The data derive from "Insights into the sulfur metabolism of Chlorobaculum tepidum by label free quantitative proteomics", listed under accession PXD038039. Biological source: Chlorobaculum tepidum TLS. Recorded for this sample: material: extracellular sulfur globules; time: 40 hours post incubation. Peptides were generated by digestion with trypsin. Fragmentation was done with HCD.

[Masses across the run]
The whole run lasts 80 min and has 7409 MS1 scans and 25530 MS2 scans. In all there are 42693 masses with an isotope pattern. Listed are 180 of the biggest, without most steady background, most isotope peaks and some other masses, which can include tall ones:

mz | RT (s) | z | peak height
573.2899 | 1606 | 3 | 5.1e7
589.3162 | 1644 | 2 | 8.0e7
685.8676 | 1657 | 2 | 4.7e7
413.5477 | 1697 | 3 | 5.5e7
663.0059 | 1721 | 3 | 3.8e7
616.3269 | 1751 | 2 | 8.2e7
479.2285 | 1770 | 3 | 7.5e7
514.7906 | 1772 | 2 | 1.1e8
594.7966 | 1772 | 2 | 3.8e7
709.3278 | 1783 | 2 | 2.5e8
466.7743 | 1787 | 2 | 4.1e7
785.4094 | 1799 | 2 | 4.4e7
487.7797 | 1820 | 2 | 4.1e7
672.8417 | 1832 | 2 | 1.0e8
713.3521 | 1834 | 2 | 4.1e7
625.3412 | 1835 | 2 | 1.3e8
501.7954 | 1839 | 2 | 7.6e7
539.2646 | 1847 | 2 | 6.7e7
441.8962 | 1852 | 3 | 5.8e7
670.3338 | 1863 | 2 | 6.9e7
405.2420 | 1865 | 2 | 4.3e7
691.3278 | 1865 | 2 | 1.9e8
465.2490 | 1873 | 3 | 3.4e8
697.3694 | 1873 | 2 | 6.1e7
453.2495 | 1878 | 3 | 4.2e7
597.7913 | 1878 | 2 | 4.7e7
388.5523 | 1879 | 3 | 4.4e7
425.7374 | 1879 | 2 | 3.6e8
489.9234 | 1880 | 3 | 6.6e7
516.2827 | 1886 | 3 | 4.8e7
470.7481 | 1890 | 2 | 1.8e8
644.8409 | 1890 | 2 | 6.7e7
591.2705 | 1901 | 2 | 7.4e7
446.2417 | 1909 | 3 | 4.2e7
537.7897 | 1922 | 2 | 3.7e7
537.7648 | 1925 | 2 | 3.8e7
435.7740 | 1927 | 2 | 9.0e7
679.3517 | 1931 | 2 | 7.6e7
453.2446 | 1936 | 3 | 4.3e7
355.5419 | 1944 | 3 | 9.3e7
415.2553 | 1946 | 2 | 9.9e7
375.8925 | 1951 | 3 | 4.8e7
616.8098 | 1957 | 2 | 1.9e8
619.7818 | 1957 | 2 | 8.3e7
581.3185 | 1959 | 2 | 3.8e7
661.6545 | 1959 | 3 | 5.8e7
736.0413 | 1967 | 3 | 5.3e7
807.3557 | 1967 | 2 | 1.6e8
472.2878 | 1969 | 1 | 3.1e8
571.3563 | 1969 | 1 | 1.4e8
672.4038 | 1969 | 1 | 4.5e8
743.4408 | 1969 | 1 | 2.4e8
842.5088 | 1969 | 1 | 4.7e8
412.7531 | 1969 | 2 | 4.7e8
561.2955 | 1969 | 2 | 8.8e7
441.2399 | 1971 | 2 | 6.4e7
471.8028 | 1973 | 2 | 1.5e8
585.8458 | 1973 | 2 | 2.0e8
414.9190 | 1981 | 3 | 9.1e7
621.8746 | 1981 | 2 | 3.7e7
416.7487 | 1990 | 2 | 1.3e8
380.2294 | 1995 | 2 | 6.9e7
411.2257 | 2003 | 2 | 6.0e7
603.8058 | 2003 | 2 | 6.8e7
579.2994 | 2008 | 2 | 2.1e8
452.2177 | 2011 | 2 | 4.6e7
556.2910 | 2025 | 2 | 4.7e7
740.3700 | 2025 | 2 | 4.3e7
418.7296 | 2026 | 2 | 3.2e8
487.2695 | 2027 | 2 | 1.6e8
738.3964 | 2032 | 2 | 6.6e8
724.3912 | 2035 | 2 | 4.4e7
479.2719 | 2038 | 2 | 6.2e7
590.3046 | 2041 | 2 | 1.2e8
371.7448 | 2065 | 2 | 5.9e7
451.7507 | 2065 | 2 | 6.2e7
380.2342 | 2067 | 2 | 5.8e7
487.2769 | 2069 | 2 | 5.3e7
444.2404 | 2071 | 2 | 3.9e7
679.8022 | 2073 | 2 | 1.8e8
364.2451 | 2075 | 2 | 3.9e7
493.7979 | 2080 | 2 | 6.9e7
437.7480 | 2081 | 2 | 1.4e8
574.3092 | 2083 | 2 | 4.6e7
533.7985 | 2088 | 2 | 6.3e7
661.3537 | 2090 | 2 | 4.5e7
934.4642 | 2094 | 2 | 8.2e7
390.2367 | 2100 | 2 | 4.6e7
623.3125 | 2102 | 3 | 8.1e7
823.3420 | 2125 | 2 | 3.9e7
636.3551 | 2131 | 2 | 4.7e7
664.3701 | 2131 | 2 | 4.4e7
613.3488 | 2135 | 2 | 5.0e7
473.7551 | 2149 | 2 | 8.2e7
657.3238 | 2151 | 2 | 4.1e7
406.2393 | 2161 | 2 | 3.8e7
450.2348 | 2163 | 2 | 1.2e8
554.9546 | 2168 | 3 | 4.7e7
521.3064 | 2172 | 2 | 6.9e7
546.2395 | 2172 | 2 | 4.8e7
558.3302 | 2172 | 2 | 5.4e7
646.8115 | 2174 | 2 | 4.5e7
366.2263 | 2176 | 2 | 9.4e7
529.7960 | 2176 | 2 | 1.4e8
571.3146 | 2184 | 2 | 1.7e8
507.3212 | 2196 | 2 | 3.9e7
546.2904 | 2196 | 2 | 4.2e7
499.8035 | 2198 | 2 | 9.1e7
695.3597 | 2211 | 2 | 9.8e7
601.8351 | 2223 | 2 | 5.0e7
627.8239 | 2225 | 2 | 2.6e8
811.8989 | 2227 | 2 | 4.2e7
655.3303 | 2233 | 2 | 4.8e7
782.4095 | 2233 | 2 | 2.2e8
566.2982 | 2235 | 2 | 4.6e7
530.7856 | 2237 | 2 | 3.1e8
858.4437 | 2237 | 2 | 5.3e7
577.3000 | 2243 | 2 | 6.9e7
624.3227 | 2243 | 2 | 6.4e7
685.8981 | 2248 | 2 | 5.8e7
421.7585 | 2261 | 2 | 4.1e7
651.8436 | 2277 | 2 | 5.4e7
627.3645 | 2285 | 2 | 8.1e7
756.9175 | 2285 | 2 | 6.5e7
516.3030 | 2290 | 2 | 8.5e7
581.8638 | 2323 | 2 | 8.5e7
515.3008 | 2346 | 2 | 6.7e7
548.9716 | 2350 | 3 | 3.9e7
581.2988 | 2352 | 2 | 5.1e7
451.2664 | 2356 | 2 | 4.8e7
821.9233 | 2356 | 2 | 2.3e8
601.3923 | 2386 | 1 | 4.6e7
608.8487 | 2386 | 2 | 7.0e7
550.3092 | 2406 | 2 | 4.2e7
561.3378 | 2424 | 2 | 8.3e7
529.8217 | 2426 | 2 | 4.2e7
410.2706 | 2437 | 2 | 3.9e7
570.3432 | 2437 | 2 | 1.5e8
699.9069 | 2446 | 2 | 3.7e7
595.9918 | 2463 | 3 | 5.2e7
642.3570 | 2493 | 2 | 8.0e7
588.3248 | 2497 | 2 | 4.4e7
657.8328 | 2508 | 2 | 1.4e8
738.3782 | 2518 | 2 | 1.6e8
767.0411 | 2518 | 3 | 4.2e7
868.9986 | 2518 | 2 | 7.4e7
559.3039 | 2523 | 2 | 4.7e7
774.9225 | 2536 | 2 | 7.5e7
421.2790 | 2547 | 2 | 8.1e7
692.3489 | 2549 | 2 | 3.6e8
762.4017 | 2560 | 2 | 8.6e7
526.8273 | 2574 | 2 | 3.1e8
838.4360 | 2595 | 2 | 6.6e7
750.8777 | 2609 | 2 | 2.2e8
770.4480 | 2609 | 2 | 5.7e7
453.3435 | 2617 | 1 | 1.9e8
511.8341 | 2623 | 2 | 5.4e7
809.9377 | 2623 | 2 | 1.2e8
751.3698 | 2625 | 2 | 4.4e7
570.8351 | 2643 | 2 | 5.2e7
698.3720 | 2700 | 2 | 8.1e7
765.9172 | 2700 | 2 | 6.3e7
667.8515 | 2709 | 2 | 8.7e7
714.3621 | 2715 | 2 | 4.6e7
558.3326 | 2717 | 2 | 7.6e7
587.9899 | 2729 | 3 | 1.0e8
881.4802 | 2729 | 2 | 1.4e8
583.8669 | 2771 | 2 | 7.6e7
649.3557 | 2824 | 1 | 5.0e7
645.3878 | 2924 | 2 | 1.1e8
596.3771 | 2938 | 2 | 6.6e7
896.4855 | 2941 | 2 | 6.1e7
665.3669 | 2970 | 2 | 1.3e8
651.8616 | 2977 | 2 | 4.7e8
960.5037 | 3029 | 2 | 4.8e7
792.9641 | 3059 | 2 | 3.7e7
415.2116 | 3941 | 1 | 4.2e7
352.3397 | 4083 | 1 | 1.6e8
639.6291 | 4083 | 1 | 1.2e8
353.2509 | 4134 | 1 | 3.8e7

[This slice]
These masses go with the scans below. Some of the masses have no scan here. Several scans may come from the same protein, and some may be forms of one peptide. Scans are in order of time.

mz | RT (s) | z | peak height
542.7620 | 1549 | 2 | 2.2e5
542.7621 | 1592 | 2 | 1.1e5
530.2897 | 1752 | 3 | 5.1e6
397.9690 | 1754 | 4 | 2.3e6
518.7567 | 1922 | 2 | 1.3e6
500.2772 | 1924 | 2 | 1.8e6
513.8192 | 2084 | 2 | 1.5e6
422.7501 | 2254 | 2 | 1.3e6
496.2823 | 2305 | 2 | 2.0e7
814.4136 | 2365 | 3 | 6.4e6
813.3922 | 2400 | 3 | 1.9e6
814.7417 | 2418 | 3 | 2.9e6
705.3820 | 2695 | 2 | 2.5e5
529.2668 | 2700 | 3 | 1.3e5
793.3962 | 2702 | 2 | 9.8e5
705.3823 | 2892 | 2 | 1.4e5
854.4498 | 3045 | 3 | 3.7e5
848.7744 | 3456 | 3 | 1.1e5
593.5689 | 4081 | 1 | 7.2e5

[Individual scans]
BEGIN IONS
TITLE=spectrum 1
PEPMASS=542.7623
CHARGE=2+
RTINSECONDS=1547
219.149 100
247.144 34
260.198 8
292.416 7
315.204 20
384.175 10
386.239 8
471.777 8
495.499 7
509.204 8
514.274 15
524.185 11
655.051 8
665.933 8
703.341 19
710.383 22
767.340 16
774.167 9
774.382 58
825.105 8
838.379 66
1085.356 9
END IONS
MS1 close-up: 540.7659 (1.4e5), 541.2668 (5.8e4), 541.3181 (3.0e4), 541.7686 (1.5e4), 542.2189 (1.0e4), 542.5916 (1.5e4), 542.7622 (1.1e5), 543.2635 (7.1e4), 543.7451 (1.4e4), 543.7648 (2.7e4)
Peaks accounted for: 315.20 -> y3 | 386.24 -> y4 | 767.34 -> y7 | 384.18 -> y7²⁺ | 838.38 -> y8 | 247.14 -> b2 | 703.34 -> y7-CH4SO | 774.38 -> y8-CH4SO | 219.15 -> a2
Top candidate: FVASM[Oxidation]M[Oxidation]APAK
Estimated confidence: very likely
Source protein: DNA topoisomerase 1 (topA, Q8KGB3)

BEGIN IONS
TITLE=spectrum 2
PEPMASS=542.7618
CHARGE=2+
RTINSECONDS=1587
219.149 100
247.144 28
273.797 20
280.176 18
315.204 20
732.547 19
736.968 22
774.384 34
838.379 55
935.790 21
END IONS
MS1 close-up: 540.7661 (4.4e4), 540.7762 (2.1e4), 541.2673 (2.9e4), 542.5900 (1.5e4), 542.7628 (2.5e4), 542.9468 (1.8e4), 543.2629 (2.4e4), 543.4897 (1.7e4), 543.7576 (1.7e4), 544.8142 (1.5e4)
The same precursor as scan 1. Shared peaks include scan 1's b2, y3 and y8.
Peaks accounted for: 315.20 -> y3 | 838.38 -> y8 | 247.14 -> b2 | 774.38 -> y8-CH4SO | 219.15 -> a2
Top candidate: FVASM[Oxidation]M[Oxidation]APAK
Estimated confidence: toss-up
Source protein: DNA topoisomerase 1 (topA, Q8KGB3), if the peptide is right

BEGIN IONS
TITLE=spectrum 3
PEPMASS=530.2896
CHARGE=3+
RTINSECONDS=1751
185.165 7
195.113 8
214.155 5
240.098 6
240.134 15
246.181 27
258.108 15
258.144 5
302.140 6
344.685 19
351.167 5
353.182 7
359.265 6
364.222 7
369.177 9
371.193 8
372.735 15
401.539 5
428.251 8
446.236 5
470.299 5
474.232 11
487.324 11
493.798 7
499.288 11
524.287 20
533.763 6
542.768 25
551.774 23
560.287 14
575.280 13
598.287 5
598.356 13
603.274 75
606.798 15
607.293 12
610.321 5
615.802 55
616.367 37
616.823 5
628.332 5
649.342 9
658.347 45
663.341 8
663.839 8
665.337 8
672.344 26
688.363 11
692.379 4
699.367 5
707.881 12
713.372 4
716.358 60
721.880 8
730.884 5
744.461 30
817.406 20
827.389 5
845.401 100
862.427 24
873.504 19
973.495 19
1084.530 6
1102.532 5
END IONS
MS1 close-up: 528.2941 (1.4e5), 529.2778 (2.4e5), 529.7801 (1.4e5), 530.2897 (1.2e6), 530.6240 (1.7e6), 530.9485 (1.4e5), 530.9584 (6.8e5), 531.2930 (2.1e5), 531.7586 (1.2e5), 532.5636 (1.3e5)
Peaks accounted for: 246.18 -> y2 | 359.27 -> y3 | 487.32 -> y4 | 616.37 -> y5 | 744.46 -> y6 | 372.74 -> y6²⁺ | 873.50 -> y7 | 493.80 -> y8²⁺ | 474.23 -> b4 | 603.27 -> b5 | 302.14 -> b5²⁺ | 716.36 -> b6 | 845.40 -> b7 | 973.50 -> b8 | 1102.53 -> b9 | 551.77 -> b9²⁺ | 615.80 -> b10²⁺ | 672.34 -> b11²⁺ | 721.88 -> b12²⁺ | 470.30 -> y4-NH3 | 598.36 -> y5-H2O | 364.22 -> y6-NH3²⁺ | 428.25 -> y7-H2O²⁺ | 692.38 -> y11-NH3²⁺ | 827.39 -> b7-H2O | 1084.53 -> b9-H2O | 542.77 -> b9-H2O²⁺ | 606.80 -> b10-H2O²⁺ | 607.29 -> b10-NH3²⁺ | 663.34 -> b11-H2O²⁺ | 713.37 -> b12-NH3²⁺ | 446.24 -> a4 | 575.28 -> a5 | 688.36 -> a6 | 817.41 -> a7 | 524.29 -> prec-H2O³⁺ | 240.10 -> int. EQ-H2O | 240.13 -> int. EK-H2O | 258.11 -> int. EQ | 258.14 -> int. EK | 353.18 -> int. EQI-H2O | 371.19 -> int. EQI | 499.29 -> int. KEQI | 663.84 -> b11-H2O²⁺ M+1
Top candidate: STREELEKEQIVK
Estimated confidence: near certain
Source protein: DNA topoisomerase 1 (topA, Q8KGB3)

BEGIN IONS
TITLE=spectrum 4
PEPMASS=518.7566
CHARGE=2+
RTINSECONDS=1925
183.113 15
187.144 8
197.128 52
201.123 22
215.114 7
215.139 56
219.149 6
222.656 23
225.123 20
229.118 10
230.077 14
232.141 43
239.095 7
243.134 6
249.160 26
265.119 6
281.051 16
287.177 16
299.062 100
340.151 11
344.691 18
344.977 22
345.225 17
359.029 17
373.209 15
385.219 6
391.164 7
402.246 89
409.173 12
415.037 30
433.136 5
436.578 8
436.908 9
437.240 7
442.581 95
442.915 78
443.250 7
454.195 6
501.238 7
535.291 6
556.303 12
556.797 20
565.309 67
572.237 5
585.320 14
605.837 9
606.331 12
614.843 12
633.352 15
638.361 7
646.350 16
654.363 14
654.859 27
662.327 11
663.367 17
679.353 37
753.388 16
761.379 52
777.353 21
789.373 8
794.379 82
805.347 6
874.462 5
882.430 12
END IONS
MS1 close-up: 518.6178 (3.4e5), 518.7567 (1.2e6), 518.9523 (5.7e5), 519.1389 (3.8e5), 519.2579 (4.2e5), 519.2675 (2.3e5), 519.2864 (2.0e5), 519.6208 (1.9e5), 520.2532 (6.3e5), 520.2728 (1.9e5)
Peaks accounted for: 232.14 -> y2 | 345.23 -> y3 | 402.25 -> y4 | 565.31 -> y5 | 679.35 -> y6 | 794.38 -> y7 | 243.13 -> b2 | 215.11 -> y2-NH3 | 385.22 -> y4-NH3 | 662.33 -> y6-NH3 | 777.35 -> y7-NH3 | 225.12 -> b2-H2O | 340.15 -> b3-H2O | 454.20 -> b4-H2O | 215.14 -> a2
Top candidate: ELDNYGIGR
Estimated confidence: near certain
Source protein: DNA topoisomerase 1 (topA, Q8KGB3)

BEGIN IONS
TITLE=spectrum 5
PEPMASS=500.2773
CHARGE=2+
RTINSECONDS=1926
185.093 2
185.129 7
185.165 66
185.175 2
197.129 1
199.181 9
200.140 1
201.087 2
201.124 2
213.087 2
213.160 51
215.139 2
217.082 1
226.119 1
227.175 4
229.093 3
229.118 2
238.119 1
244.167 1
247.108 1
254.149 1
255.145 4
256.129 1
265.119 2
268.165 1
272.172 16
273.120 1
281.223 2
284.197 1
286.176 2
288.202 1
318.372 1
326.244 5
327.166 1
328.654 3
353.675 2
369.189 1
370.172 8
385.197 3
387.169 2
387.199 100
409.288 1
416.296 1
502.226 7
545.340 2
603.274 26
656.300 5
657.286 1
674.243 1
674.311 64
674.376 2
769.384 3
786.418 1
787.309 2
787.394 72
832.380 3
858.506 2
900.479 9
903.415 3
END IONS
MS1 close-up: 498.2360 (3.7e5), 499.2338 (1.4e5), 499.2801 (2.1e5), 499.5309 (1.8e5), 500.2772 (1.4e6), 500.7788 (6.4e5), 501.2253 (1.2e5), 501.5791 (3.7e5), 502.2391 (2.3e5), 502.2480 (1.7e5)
Peaks accounted for: 387.20 -> y3 | 502.23 -> y4 | 603.27 -> y5 | 674.31 -> y6 | 787.39 -> y7 | 900.48 -> y8 | 213.16 -> b2 | 326.24 -> b3 | 273.12 -> y2-NH3 | 369.19 -> y3-H2O | 370.17 -> y3-NH3 | 656.30 -> y6-H2O | 657.29 -> y6-NH3 | 328.65 -> y6-H2O²⁺ | 769.38 -> y7-H2O | 385.20 -> y7-H2O²⁺ | 185.17 -> a2 | 185.09 -> int. DP-CO | 185.13 -> int. IA | 199.18 -> int. LI-CO | 213.09 -> int. DP | 217.08 -> int. TD | 227.18 -> int. LI | 268.17 -> int. IAT-H2O | 286.18 -> int. IAT
Top candidate: VLIATDPDR
Estimated confidence: near certain
Source protein: DNA topoisomerase 1 (topA, Q8KGB3)

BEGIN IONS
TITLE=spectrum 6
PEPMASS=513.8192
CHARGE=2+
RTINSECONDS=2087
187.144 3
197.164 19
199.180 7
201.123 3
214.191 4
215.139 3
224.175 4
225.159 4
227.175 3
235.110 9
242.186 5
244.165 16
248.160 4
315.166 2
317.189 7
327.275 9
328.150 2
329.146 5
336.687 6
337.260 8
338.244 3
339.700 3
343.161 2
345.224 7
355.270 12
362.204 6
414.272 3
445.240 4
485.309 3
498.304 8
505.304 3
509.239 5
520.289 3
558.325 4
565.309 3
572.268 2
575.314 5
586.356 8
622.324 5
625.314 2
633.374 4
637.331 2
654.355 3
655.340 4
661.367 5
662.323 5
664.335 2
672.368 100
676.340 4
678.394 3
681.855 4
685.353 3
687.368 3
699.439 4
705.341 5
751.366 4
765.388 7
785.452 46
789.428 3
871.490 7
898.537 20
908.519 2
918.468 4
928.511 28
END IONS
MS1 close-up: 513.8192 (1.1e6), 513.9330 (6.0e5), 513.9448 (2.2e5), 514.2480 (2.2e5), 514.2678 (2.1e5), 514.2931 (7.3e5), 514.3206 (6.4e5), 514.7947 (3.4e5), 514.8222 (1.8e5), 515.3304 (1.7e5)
Peaks accounted for: 345.22 -> y3 | 575.31 -> y5 | 672.37 -> y6 | 336.69 -> y6²⁺ | 785.45 -> y7 | 898.54 -> y8 | 242.19 -> b2 | 355.27 -> b3 | 654.36 -> y6-H2O | 655.34 -> y6-NH3 | 224.18 -> b2-H2O | 225.16 -> b2-NH3 | 337.26 -> b3-H2O | 338.24 -> b3-NH3 | 214.19 -> a2 | 327.28 -> a3 | 505.30 -> prec-NH3²⁺ | 199.18 -> int. II-CO | 227.18 -> int. II | 328.15 -> int. PTE
Top candidate: KIIPTELGR
Estimated confidence: near certain
Source protein: DNA topoisomerase 1 (topA, Q8KGB3)
Likely also present: VGGDITAGLPK/2 at m/z 514.29, with 244.17 -> y2 | 329.15 -> b4 | 414.27 -> y4 | 485.31 -> y5 | 586.36 -> y6 | 699.44 -> y7 | 871.49 -> y9 | 928.51 -> y10

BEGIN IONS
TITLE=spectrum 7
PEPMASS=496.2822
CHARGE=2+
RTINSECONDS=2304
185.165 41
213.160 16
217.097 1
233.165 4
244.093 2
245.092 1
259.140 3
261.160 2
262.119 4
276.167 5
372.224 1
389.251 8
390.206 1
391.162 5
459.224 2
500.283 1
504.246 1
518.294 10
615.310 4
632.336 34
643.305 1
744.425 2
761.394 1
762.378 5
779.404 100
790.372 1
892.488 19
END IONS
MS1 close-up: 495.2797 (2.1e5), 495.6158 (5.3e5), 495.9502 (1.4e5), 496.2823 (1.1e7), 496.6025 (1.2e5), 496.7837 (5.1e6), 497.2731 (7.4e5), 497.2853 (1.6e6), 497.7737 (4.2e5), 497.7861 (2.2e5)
Peaks accounted for: 276.17 -> y2 | 389.25 -> y3 | 518.29 -> y4 | 632.34 -> y5 | 779.40 -> y6 | 390.21 -> y6²⁺ | 892.49 -> y7 | 213.16 -> b2 | 259.14 -> y2-NH3 | 372.22 -> y3-NH3 | 500.28 -> y4-H2O | 615.31 -> y5-NH3 | 761.39 -> y6-H2O | 762.38 -> y6-NH3 | 185.17 -> a2 | 233.17 -> int. LF-CO | 244.09 -> int. NE | 261.16 -> int. LF | 262.12 -> int. FN | 391.16 -> int. FNE | 504.25 -> int. LFNE
Top candidate: VLFNEITR
Estimated confidence: near certain
Source protein: DNA topoisomerase 1 (topA, Q8KGB3)

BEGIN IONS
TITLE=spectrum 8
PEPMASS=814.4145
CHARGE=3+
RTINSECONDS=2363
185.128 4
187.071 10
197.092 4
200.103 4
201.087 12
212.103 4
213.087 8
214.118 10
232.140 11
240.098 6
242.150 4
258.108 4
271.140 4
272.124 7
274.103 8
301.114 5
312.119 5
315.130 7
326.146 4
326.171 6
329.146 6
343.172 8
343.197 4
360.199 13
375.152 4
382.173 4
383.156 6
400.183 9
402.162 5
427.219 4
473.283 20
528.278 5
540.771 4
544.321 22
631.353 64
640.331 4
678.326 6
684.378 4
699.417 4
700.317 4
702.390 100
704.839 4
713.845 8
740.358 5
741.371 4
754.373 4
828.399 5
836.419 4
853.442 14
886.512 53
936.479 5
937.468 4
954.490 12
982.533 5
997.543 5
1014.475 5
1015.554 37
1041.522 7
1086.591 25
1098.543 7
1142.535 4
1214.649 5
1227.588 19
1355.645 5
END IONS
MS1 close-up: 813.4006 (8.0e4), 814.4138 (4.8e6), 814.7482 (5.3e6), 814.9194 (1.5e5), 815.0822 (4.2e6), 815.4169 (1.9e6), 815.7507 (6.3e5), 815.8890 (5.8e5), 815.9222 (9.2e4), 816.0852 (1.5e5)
Peaks accounted for: 232.14 -> y2 | 360.20 -> y3 | 473.28 -> y4 | 544.32 -> y5 | 631.35 -> y6 | 702.39 -> y7 | 886.51 -> y9 | 1015.55 -> y10 | 1086.59 -> y11 | 1214.65 -> y12 | 214.12 -> b2 | 271.14 -> b3 | 400.18 -> b4 | 528.28 -> b5 | 740.36 -> b7 | 853.44 -> b8 | 954.49 -> b9 | 1041.52 -> b10 | 1098.54 -> b11 | 1227.59 -> b12 | 1355.65 -> b13 | 678.33 -> b13²⁺ | 713.85 -> b14²⁺ | 343.17 -> y3-NH3 | 684.38 -> y7-H2O | 997.54 -> y10-H2O | 197.09 -> b2-NH3 | 382.17 -> b4-H2O | 383.16 -> b4-NH3 | 836.42 -> b8-NH3 | 936.48 -> b9-H2O | 937.47 -> b9-NH3 | 540.77 -> b11-H2O²⁺ | 704.84 -> b14-H2O²⁺ | 185.13 -> int. AI | 187.07 -> int. GE | 200.10 -> int. QA | 201.09 -> int. AE | 213.09 -> int. PD | 240.10 -> int. EQ-H2O | 242.15 -> int. IQ | 258.11 -> int. EQ | 272.12 -> int. AEA | 274.10 -> int. SGE | 301.11 -> int. NGE | 315.13 -> int. GEQ | 326.17 -> int. PDI | 329.15 -> int. EQA | 343.20 -> int. AIAS | 375.15 -> int. TSGE | 402.16 -> int. SGEQ | 427.22 -> int. PDIT
Top candidate: VNGEKPDITSGEQAEAIASAIQGR
Estimated confidence: near certain
Source protein: DNA topoisomerase 1 (topA, Q8KGB3)

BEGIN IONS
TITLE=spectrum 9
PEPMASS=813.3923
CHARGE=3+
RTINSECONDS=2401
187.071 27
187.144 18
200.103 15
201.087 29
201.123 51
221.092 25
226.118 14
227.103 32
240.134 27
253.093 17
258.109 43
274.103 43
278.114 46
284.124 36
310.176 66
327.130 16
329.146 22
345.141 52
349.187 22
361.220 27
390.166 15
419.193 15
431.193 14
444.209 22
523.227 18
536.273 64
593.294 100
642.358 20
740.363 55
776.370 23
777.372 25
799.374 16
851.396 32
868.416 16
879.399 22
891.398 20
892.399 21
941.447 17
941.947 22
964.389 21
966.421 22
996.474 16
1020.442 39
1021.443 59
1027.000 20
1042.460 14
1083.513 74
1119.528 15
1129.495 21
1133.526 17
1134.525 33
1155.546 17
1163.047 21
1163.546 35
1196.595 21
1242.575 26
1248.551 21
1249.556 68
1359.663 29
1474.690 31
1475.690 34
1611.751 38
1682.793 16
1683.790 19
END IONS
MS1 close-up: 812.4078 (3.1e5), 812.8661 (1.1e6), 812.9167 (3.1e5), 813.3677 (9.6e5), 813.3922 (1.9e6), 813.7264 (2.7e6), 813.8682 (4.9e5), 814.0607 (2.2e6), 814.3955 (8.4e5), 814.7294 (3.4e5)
Peaks accounted for: 310.18 -> y2 | 536.27 -> y4 | 593.29 -> y5 | 740.36 -> y6 | 868.42 -> y7 | 996.47 -> y8 | 1083.51 -> y9 | 1196.60 -> y10 | 1359.66 -> y11 | 1474.69 -> y12 | 1611.75 -> y13 | 1682.79 -> y14 | 941.45 -> y16²⁺ | 1119.53 -> y20²⁺ | 1163.05 -> y21²⁺ | 201.12 -> b2 | 1242.58 -> b12 | 851.40 -> y7-NH3 | 240.13 -> b3-H2O | 777.37 -> b15-NH3²⁺ | 258.11 -> int. GEA | 274.10 -> int. SGE | 284.12 -> int. GPE | 345.14 -> int. SGEA | 390.17 -> int. PEY | 431.19 -> int. FGPE | 941.95 -> y16²⁺ M+1 | 1163.55 -> y21²⁺ M+1 | 1475.69 -> y12 M+1 | 1683.79 -> y14 M+1
Top candidate: ISGEAVAQAHDYISQQFGPEYK
Estimated confidence: near certain
Source protein: DNA topoisomerase 1 (topA, Q8KGB3)

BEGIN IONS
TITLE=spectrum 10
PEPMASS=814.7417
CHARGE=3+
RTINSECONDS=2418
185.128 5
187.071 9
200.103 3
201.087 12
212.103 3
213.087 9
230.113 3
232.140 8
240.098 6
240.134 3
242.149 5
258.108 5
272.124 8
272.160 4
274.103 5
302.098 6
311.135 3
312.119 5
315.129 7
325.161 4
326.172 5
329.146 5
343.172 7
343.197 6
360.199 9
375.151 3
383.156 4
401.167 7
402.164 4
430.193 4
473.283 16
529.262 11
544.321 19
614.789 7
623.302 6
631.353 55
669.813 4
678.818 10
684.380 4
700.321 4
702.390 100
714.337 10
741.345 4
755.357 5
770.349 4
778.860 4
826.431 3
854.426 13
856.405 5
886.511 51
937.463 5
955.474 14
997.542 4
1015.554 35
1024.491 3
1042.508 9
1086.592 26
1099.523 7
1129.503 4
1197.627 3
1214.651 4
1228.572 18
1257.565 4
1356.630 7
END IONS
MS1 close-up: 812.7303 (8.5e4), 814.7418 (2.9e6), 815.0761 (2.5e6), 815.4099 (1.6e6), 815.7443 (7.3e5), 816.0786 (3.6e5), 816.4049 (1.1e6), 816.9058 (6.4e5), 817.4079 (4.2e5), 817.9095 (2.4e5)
Relative to scan 8, the neutral mass is about 0.98 Da heavier. Recurring here: scan 8's y4, y5, y6, y7, y9, y10, y11 and y12. Moved by the same mass: that scan's b3 to 272.12, b4 to 401.17, b5 to 529.26, b7 to 741.35, b8 to 854.43.
Peaks accounted for: 232.14 -> y2 | 360.20 -> y3 | 473.28 -> y4 | 544.32 -> y5 | 631.35 -> y6 | 702.39 -> y7 | 886.51 -> y9 | 1015.55 -> y10 | 1086.59 -> y11 | 1214.65 -> y12 | 272.12 -> b3 | 401.17 -> b4 | 529.26 -> b5 | 741.35 -> b7 | 854.43 -> b8 | 955.47 -> b9 | 1042.51 -> b10 | 1099.52 -> b11 | 1228.57 -> b12 | 614.79 -> b12²⁺ | 1356.63 -> b13 | 678.82 -> b13²⁺ | 714.34 -> b14²⁺ | 778.86 -> b15²⁺ | 343.17 -> y3-NH3 | 684.38 -> y7-H2O | 997.54 -> y10-H2O | 1197.63 -> y12-NH3 | 383.16 -> b4-H2O | 937.46 -> b9-H2O | 1024.49 -> b10-H2O | 669.81 -> b13-H2O²⁺ | 770.35 -> b15-NH3²⁺ | 826.43 -> a8 | 185.13 -> int. AI | 187.07 -> int. GE | 200.10 -> int. QA | 201.09 -> int. AE | 212.10 -> int. ASA-H2O | 213.09 -> int. PD | 230.11 -> int. ASA | 240.10 -> int. EQ-H2O | 242.15 -> int. IQ | 258.11 -> int. EQ | 272.16 -> int. IAS | 274.10 -> int. SGE | 302.10 -> int. N[Deamidated]GE | 311.14 -> int. EQA-H2O | 315.13 -> int. GEQ | 326.17 -> int. PDI | 329.15 -> int. EQA | 343.20 -> int. AIAS | 375.15 -> int. TSGE | 402.16 -> int. SGEQ | 430.19 -> int. N[Deamidated]GEK
Top candidate: VN[Deamidated]GEKPDITSGEQAEAIASAIQGR
Estimated confidence: near certain
Source protein: DNA topoisomerase 1 (topA, Q8KGB3)

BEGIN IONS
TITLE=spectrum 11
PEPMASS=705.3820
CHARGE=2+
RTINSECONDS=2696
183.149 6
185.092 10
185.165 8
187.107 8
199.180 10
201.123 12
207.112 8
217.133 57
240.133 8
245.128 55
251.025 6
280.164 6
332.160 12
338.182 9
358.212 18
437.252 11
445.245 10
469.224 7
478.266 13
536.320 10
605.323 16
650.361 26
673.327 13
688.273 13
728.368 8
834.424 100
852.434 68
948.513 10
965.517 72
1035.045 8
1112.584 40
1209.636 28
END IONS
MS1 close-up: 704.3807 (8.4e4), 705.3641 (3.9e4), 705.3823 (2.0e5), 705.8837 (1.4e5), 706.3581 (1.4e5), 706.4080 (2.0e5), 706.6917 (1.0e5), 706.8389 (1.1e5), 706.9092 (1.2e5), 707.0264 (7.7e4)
Peaks accounted for: 338.18 -> y2 | 437.25 -> y3 | 536.32 -> y4 | 650.36 -> y5 | 852.43 -> y6 | 965.52 -> y7 | 1112.58 -> y8 | 1209.64 -> y9 | 605.32 -> y9²⁺ | 201.12 -> b2 | 445.25 -> b4 | 280.16 -> b3-H2O | 185.09 -> int. SP | 217.13 -> int. PF-CO | 245.13 -> int. PF | 332.16 -> int. SPF | 358.21 -> int. PFL
Top candidate: ISPFLW[Oxidation]NVVYR
Estimated confidence: very likely
Source protein: DNA topoisomerase 1 (topA, Q8KGB3)

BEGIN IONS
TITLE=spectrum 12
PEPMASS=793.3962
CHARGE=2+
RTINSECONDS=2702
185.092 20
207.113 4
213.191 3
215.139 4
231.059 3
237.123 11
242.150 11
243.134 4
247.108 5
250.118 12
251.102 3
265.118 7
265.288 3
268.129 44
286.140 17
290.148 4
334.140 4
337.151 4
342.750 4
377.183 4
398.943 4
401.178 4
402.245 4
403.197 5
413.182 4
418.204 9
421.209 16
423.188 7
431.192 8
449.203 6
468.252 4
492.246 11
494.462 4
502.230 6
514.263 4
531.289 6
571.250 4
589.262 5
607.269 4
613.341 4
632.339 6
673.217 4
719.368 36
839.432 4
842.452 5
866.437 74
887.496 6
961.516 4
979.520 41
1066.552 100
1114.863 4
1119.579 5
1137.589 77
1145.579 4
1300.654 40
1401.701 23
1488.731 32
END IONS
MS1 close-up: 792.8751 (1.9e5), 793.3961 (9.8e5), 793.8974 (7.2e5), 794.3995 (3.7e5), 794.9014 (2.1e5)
Peaks accounted for: 290.15 -> y2 | 418.20 -> y3 | 531.29 -> y4 | 632.34 -> y5 | 719.37 -> y6 | 866.44 -> y7 | 979.52 -> y8 | 1066.55 -> y9 | 1137.59 -> y10 | 1300.65 -> y11 | 1401.70 -> y12 | 1488.73 -> y13 | 185.09 -> b2 | 286.14 -> b3 | 449.20 -> b4 | 607.27 -> b6 | 401.18 -> y3-NH3 | 514.26 -> y4-NH3 | 961.52 -> y8-H2O | 1119.58 -> y10-H2O | 268.13 -> b3-H2O | 431.19 -> b4-H2O | 502.23 -> b5-H2O | 589.26 -> b6-H2O | 421.21 -> a4 | 215.14 -> int. TL | 237.12 -> int. TY-CO | 242.15 -> int. LQ | 247.11 -> int. TY-H2O | 265.12 -> int. TY | 423.19 -> int. STYA
Top candidate: PSTYASIFSTLQDR
Estimated confidence: near certain
Source protein: DNA topoisomerase 1 (topA, Q8KGB3)

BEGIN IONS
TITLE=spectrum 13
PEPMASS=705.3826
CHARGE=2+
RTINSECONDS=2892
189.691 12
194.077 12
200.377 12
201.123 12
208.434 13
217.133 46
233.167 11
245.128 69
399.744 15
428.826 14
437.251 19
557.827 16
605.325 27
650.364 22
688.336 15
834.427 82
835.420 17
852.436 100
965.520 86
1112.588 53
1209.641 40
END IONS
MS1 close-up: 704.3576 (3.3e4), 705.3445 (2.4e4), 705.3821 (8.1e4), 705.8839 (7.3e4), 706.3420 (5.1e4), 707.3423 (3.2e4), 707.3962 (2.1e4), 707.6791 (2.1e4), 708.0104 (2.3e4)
The same precursor as scan 11, but 3 min later. The peaks in common include that scan's b2, y3, y5, y6, y7, y8, y9 and y9²⁺.
Peaks accounted for: 437.25 -> y3 | 650.36 -> y5 | 852.44 -> y6 | 965.52 -> y7 | 1112.59 -> y8 | 1209.64 -> y9 | 605.33 -> y9²⁺ | 201.12 -> b2 | 217.13 -> int. PF-CO | 245.13 -> int. PF
Top candidate: ISPFLW[Oxidation]NVVYR
Estimated confidence: very likely
Source protein: DNA topoisomerase 1 (topA, Q8KGB3)

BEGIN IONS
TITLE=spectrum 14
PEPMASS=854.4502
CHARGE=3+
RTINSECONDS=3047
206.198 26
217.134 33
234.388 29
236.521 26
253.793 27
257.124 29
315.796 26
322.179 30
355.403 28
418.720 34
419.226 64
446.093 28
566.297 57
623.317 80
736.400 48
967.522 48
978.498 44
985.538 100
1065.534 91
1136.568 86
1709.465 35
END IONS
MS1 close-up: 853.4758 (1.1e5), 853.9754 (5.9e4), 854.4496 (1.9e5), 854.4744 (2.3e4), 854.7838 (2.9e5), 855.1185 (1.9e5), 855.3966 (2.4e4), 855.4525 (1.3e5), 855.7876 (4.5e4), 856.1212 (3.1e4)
Peaks accounted for: 419.23 -> y4 | 566.30 -> y5 | 623.32 -> y6 | 736.40 -> y7 | 978.50 -> y9 | 1065.53 -> y10 | 1136.57 -> y11 | 985.54 -> b9 | 322.18 -> b3-NH3 | 967.52 -> b9-H2O | 257.12 -> int. QQ
Top candidate: QPLPFTTSLLQQAASNQLGFGSQK
Estimated confidence: very likely
Source protein: DNA topoisomerase 1 (topA, Q8KGB3)

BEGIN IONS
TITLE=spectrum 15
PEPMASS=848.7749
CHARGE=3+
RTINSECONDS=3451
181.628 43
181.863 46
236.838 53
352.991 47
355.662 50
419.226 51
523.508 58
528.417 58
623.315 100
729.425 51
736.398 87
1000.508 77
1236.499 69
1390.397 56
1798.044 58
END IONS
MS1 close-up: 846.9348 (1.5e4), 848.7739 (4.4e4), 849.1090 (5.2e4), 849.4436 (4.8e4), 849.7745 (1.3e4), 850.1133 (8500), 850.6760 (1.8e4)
Peaks accounted for: 623.32 -> y6 | 736.40 -> y7 | 419.23 -> b4
Top candidate: [Gln->pyro-Glu]-QPLPFTTSLLQQAASNQLGFGSQK
Estimated confidence: toss-up
Source protein: DNA topoisomerase 1 (topA, Q8KGB3), if the peptide is right

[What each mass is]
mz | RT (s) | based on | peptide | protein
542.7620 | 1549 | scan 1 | FVASM[Oxidation]M[Oxidation]APAK | topA
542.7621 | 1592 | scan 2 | FVASM[Oxidation]M[Oxidation]APAK (uncertain) | topA, if the peptide is right
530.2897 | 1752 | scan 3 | STREELEKEQIVK | topA
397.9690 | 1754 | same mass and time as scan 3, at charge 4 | STREELEKEQIVK | topA
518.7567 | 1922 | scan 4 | ELDNYGIGR | topA
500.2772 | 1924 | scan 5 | VLIATDPDR | topA
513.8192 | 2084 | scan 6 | KIIPTELGR | topA
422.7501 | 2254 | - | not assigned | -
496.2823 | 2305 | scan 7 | VLFNEITR | topA
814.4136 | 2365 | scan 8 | VNGEKPDITSGEQAEAIASAIQGR | topA
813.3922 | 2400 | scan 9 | ISGEAVAQAHDYISQQFGPEYK | topA
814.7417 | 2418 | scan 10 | VN[Deamidated]GEKPDITSGEQAEAIASAIQGR | topA
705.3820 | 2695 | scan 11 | ISPFLW[Oxidation]NVVYR | topA
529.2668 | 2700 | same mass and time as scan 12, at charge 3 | PSTYASIFSTLQDR | topA
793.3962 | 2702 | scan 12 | PSTYASIFSTLQDR | topA
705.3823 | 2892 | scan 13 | ISPFLW[Oxidation]NVVYR | topA
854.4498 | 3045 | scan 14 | QPLPFTTSLLQQAASNQLGFGSQK | topA
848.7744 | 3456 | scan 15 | [Gln->pyro-Glu]-QPLPFTTSLLQQAASNQLGFGSQK (uncertain) | topA, if the peptide is right
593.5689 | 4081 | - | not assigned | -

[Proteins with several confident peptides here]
- Scans 1, 3, 4, 5, 6, 7, 8, 9, 10, 11, 12, 13 and 14: 11 peptides of DNA topoisomerase 1 (topA, Q8KGB3). These scans cover residues 87-95, 118-125, 160-170, 222-245, 261-284, 317-338, 388-397, 443-455, 492-514 and 523-531 of its 799 residues. Scans 2 and 15 may belong here too.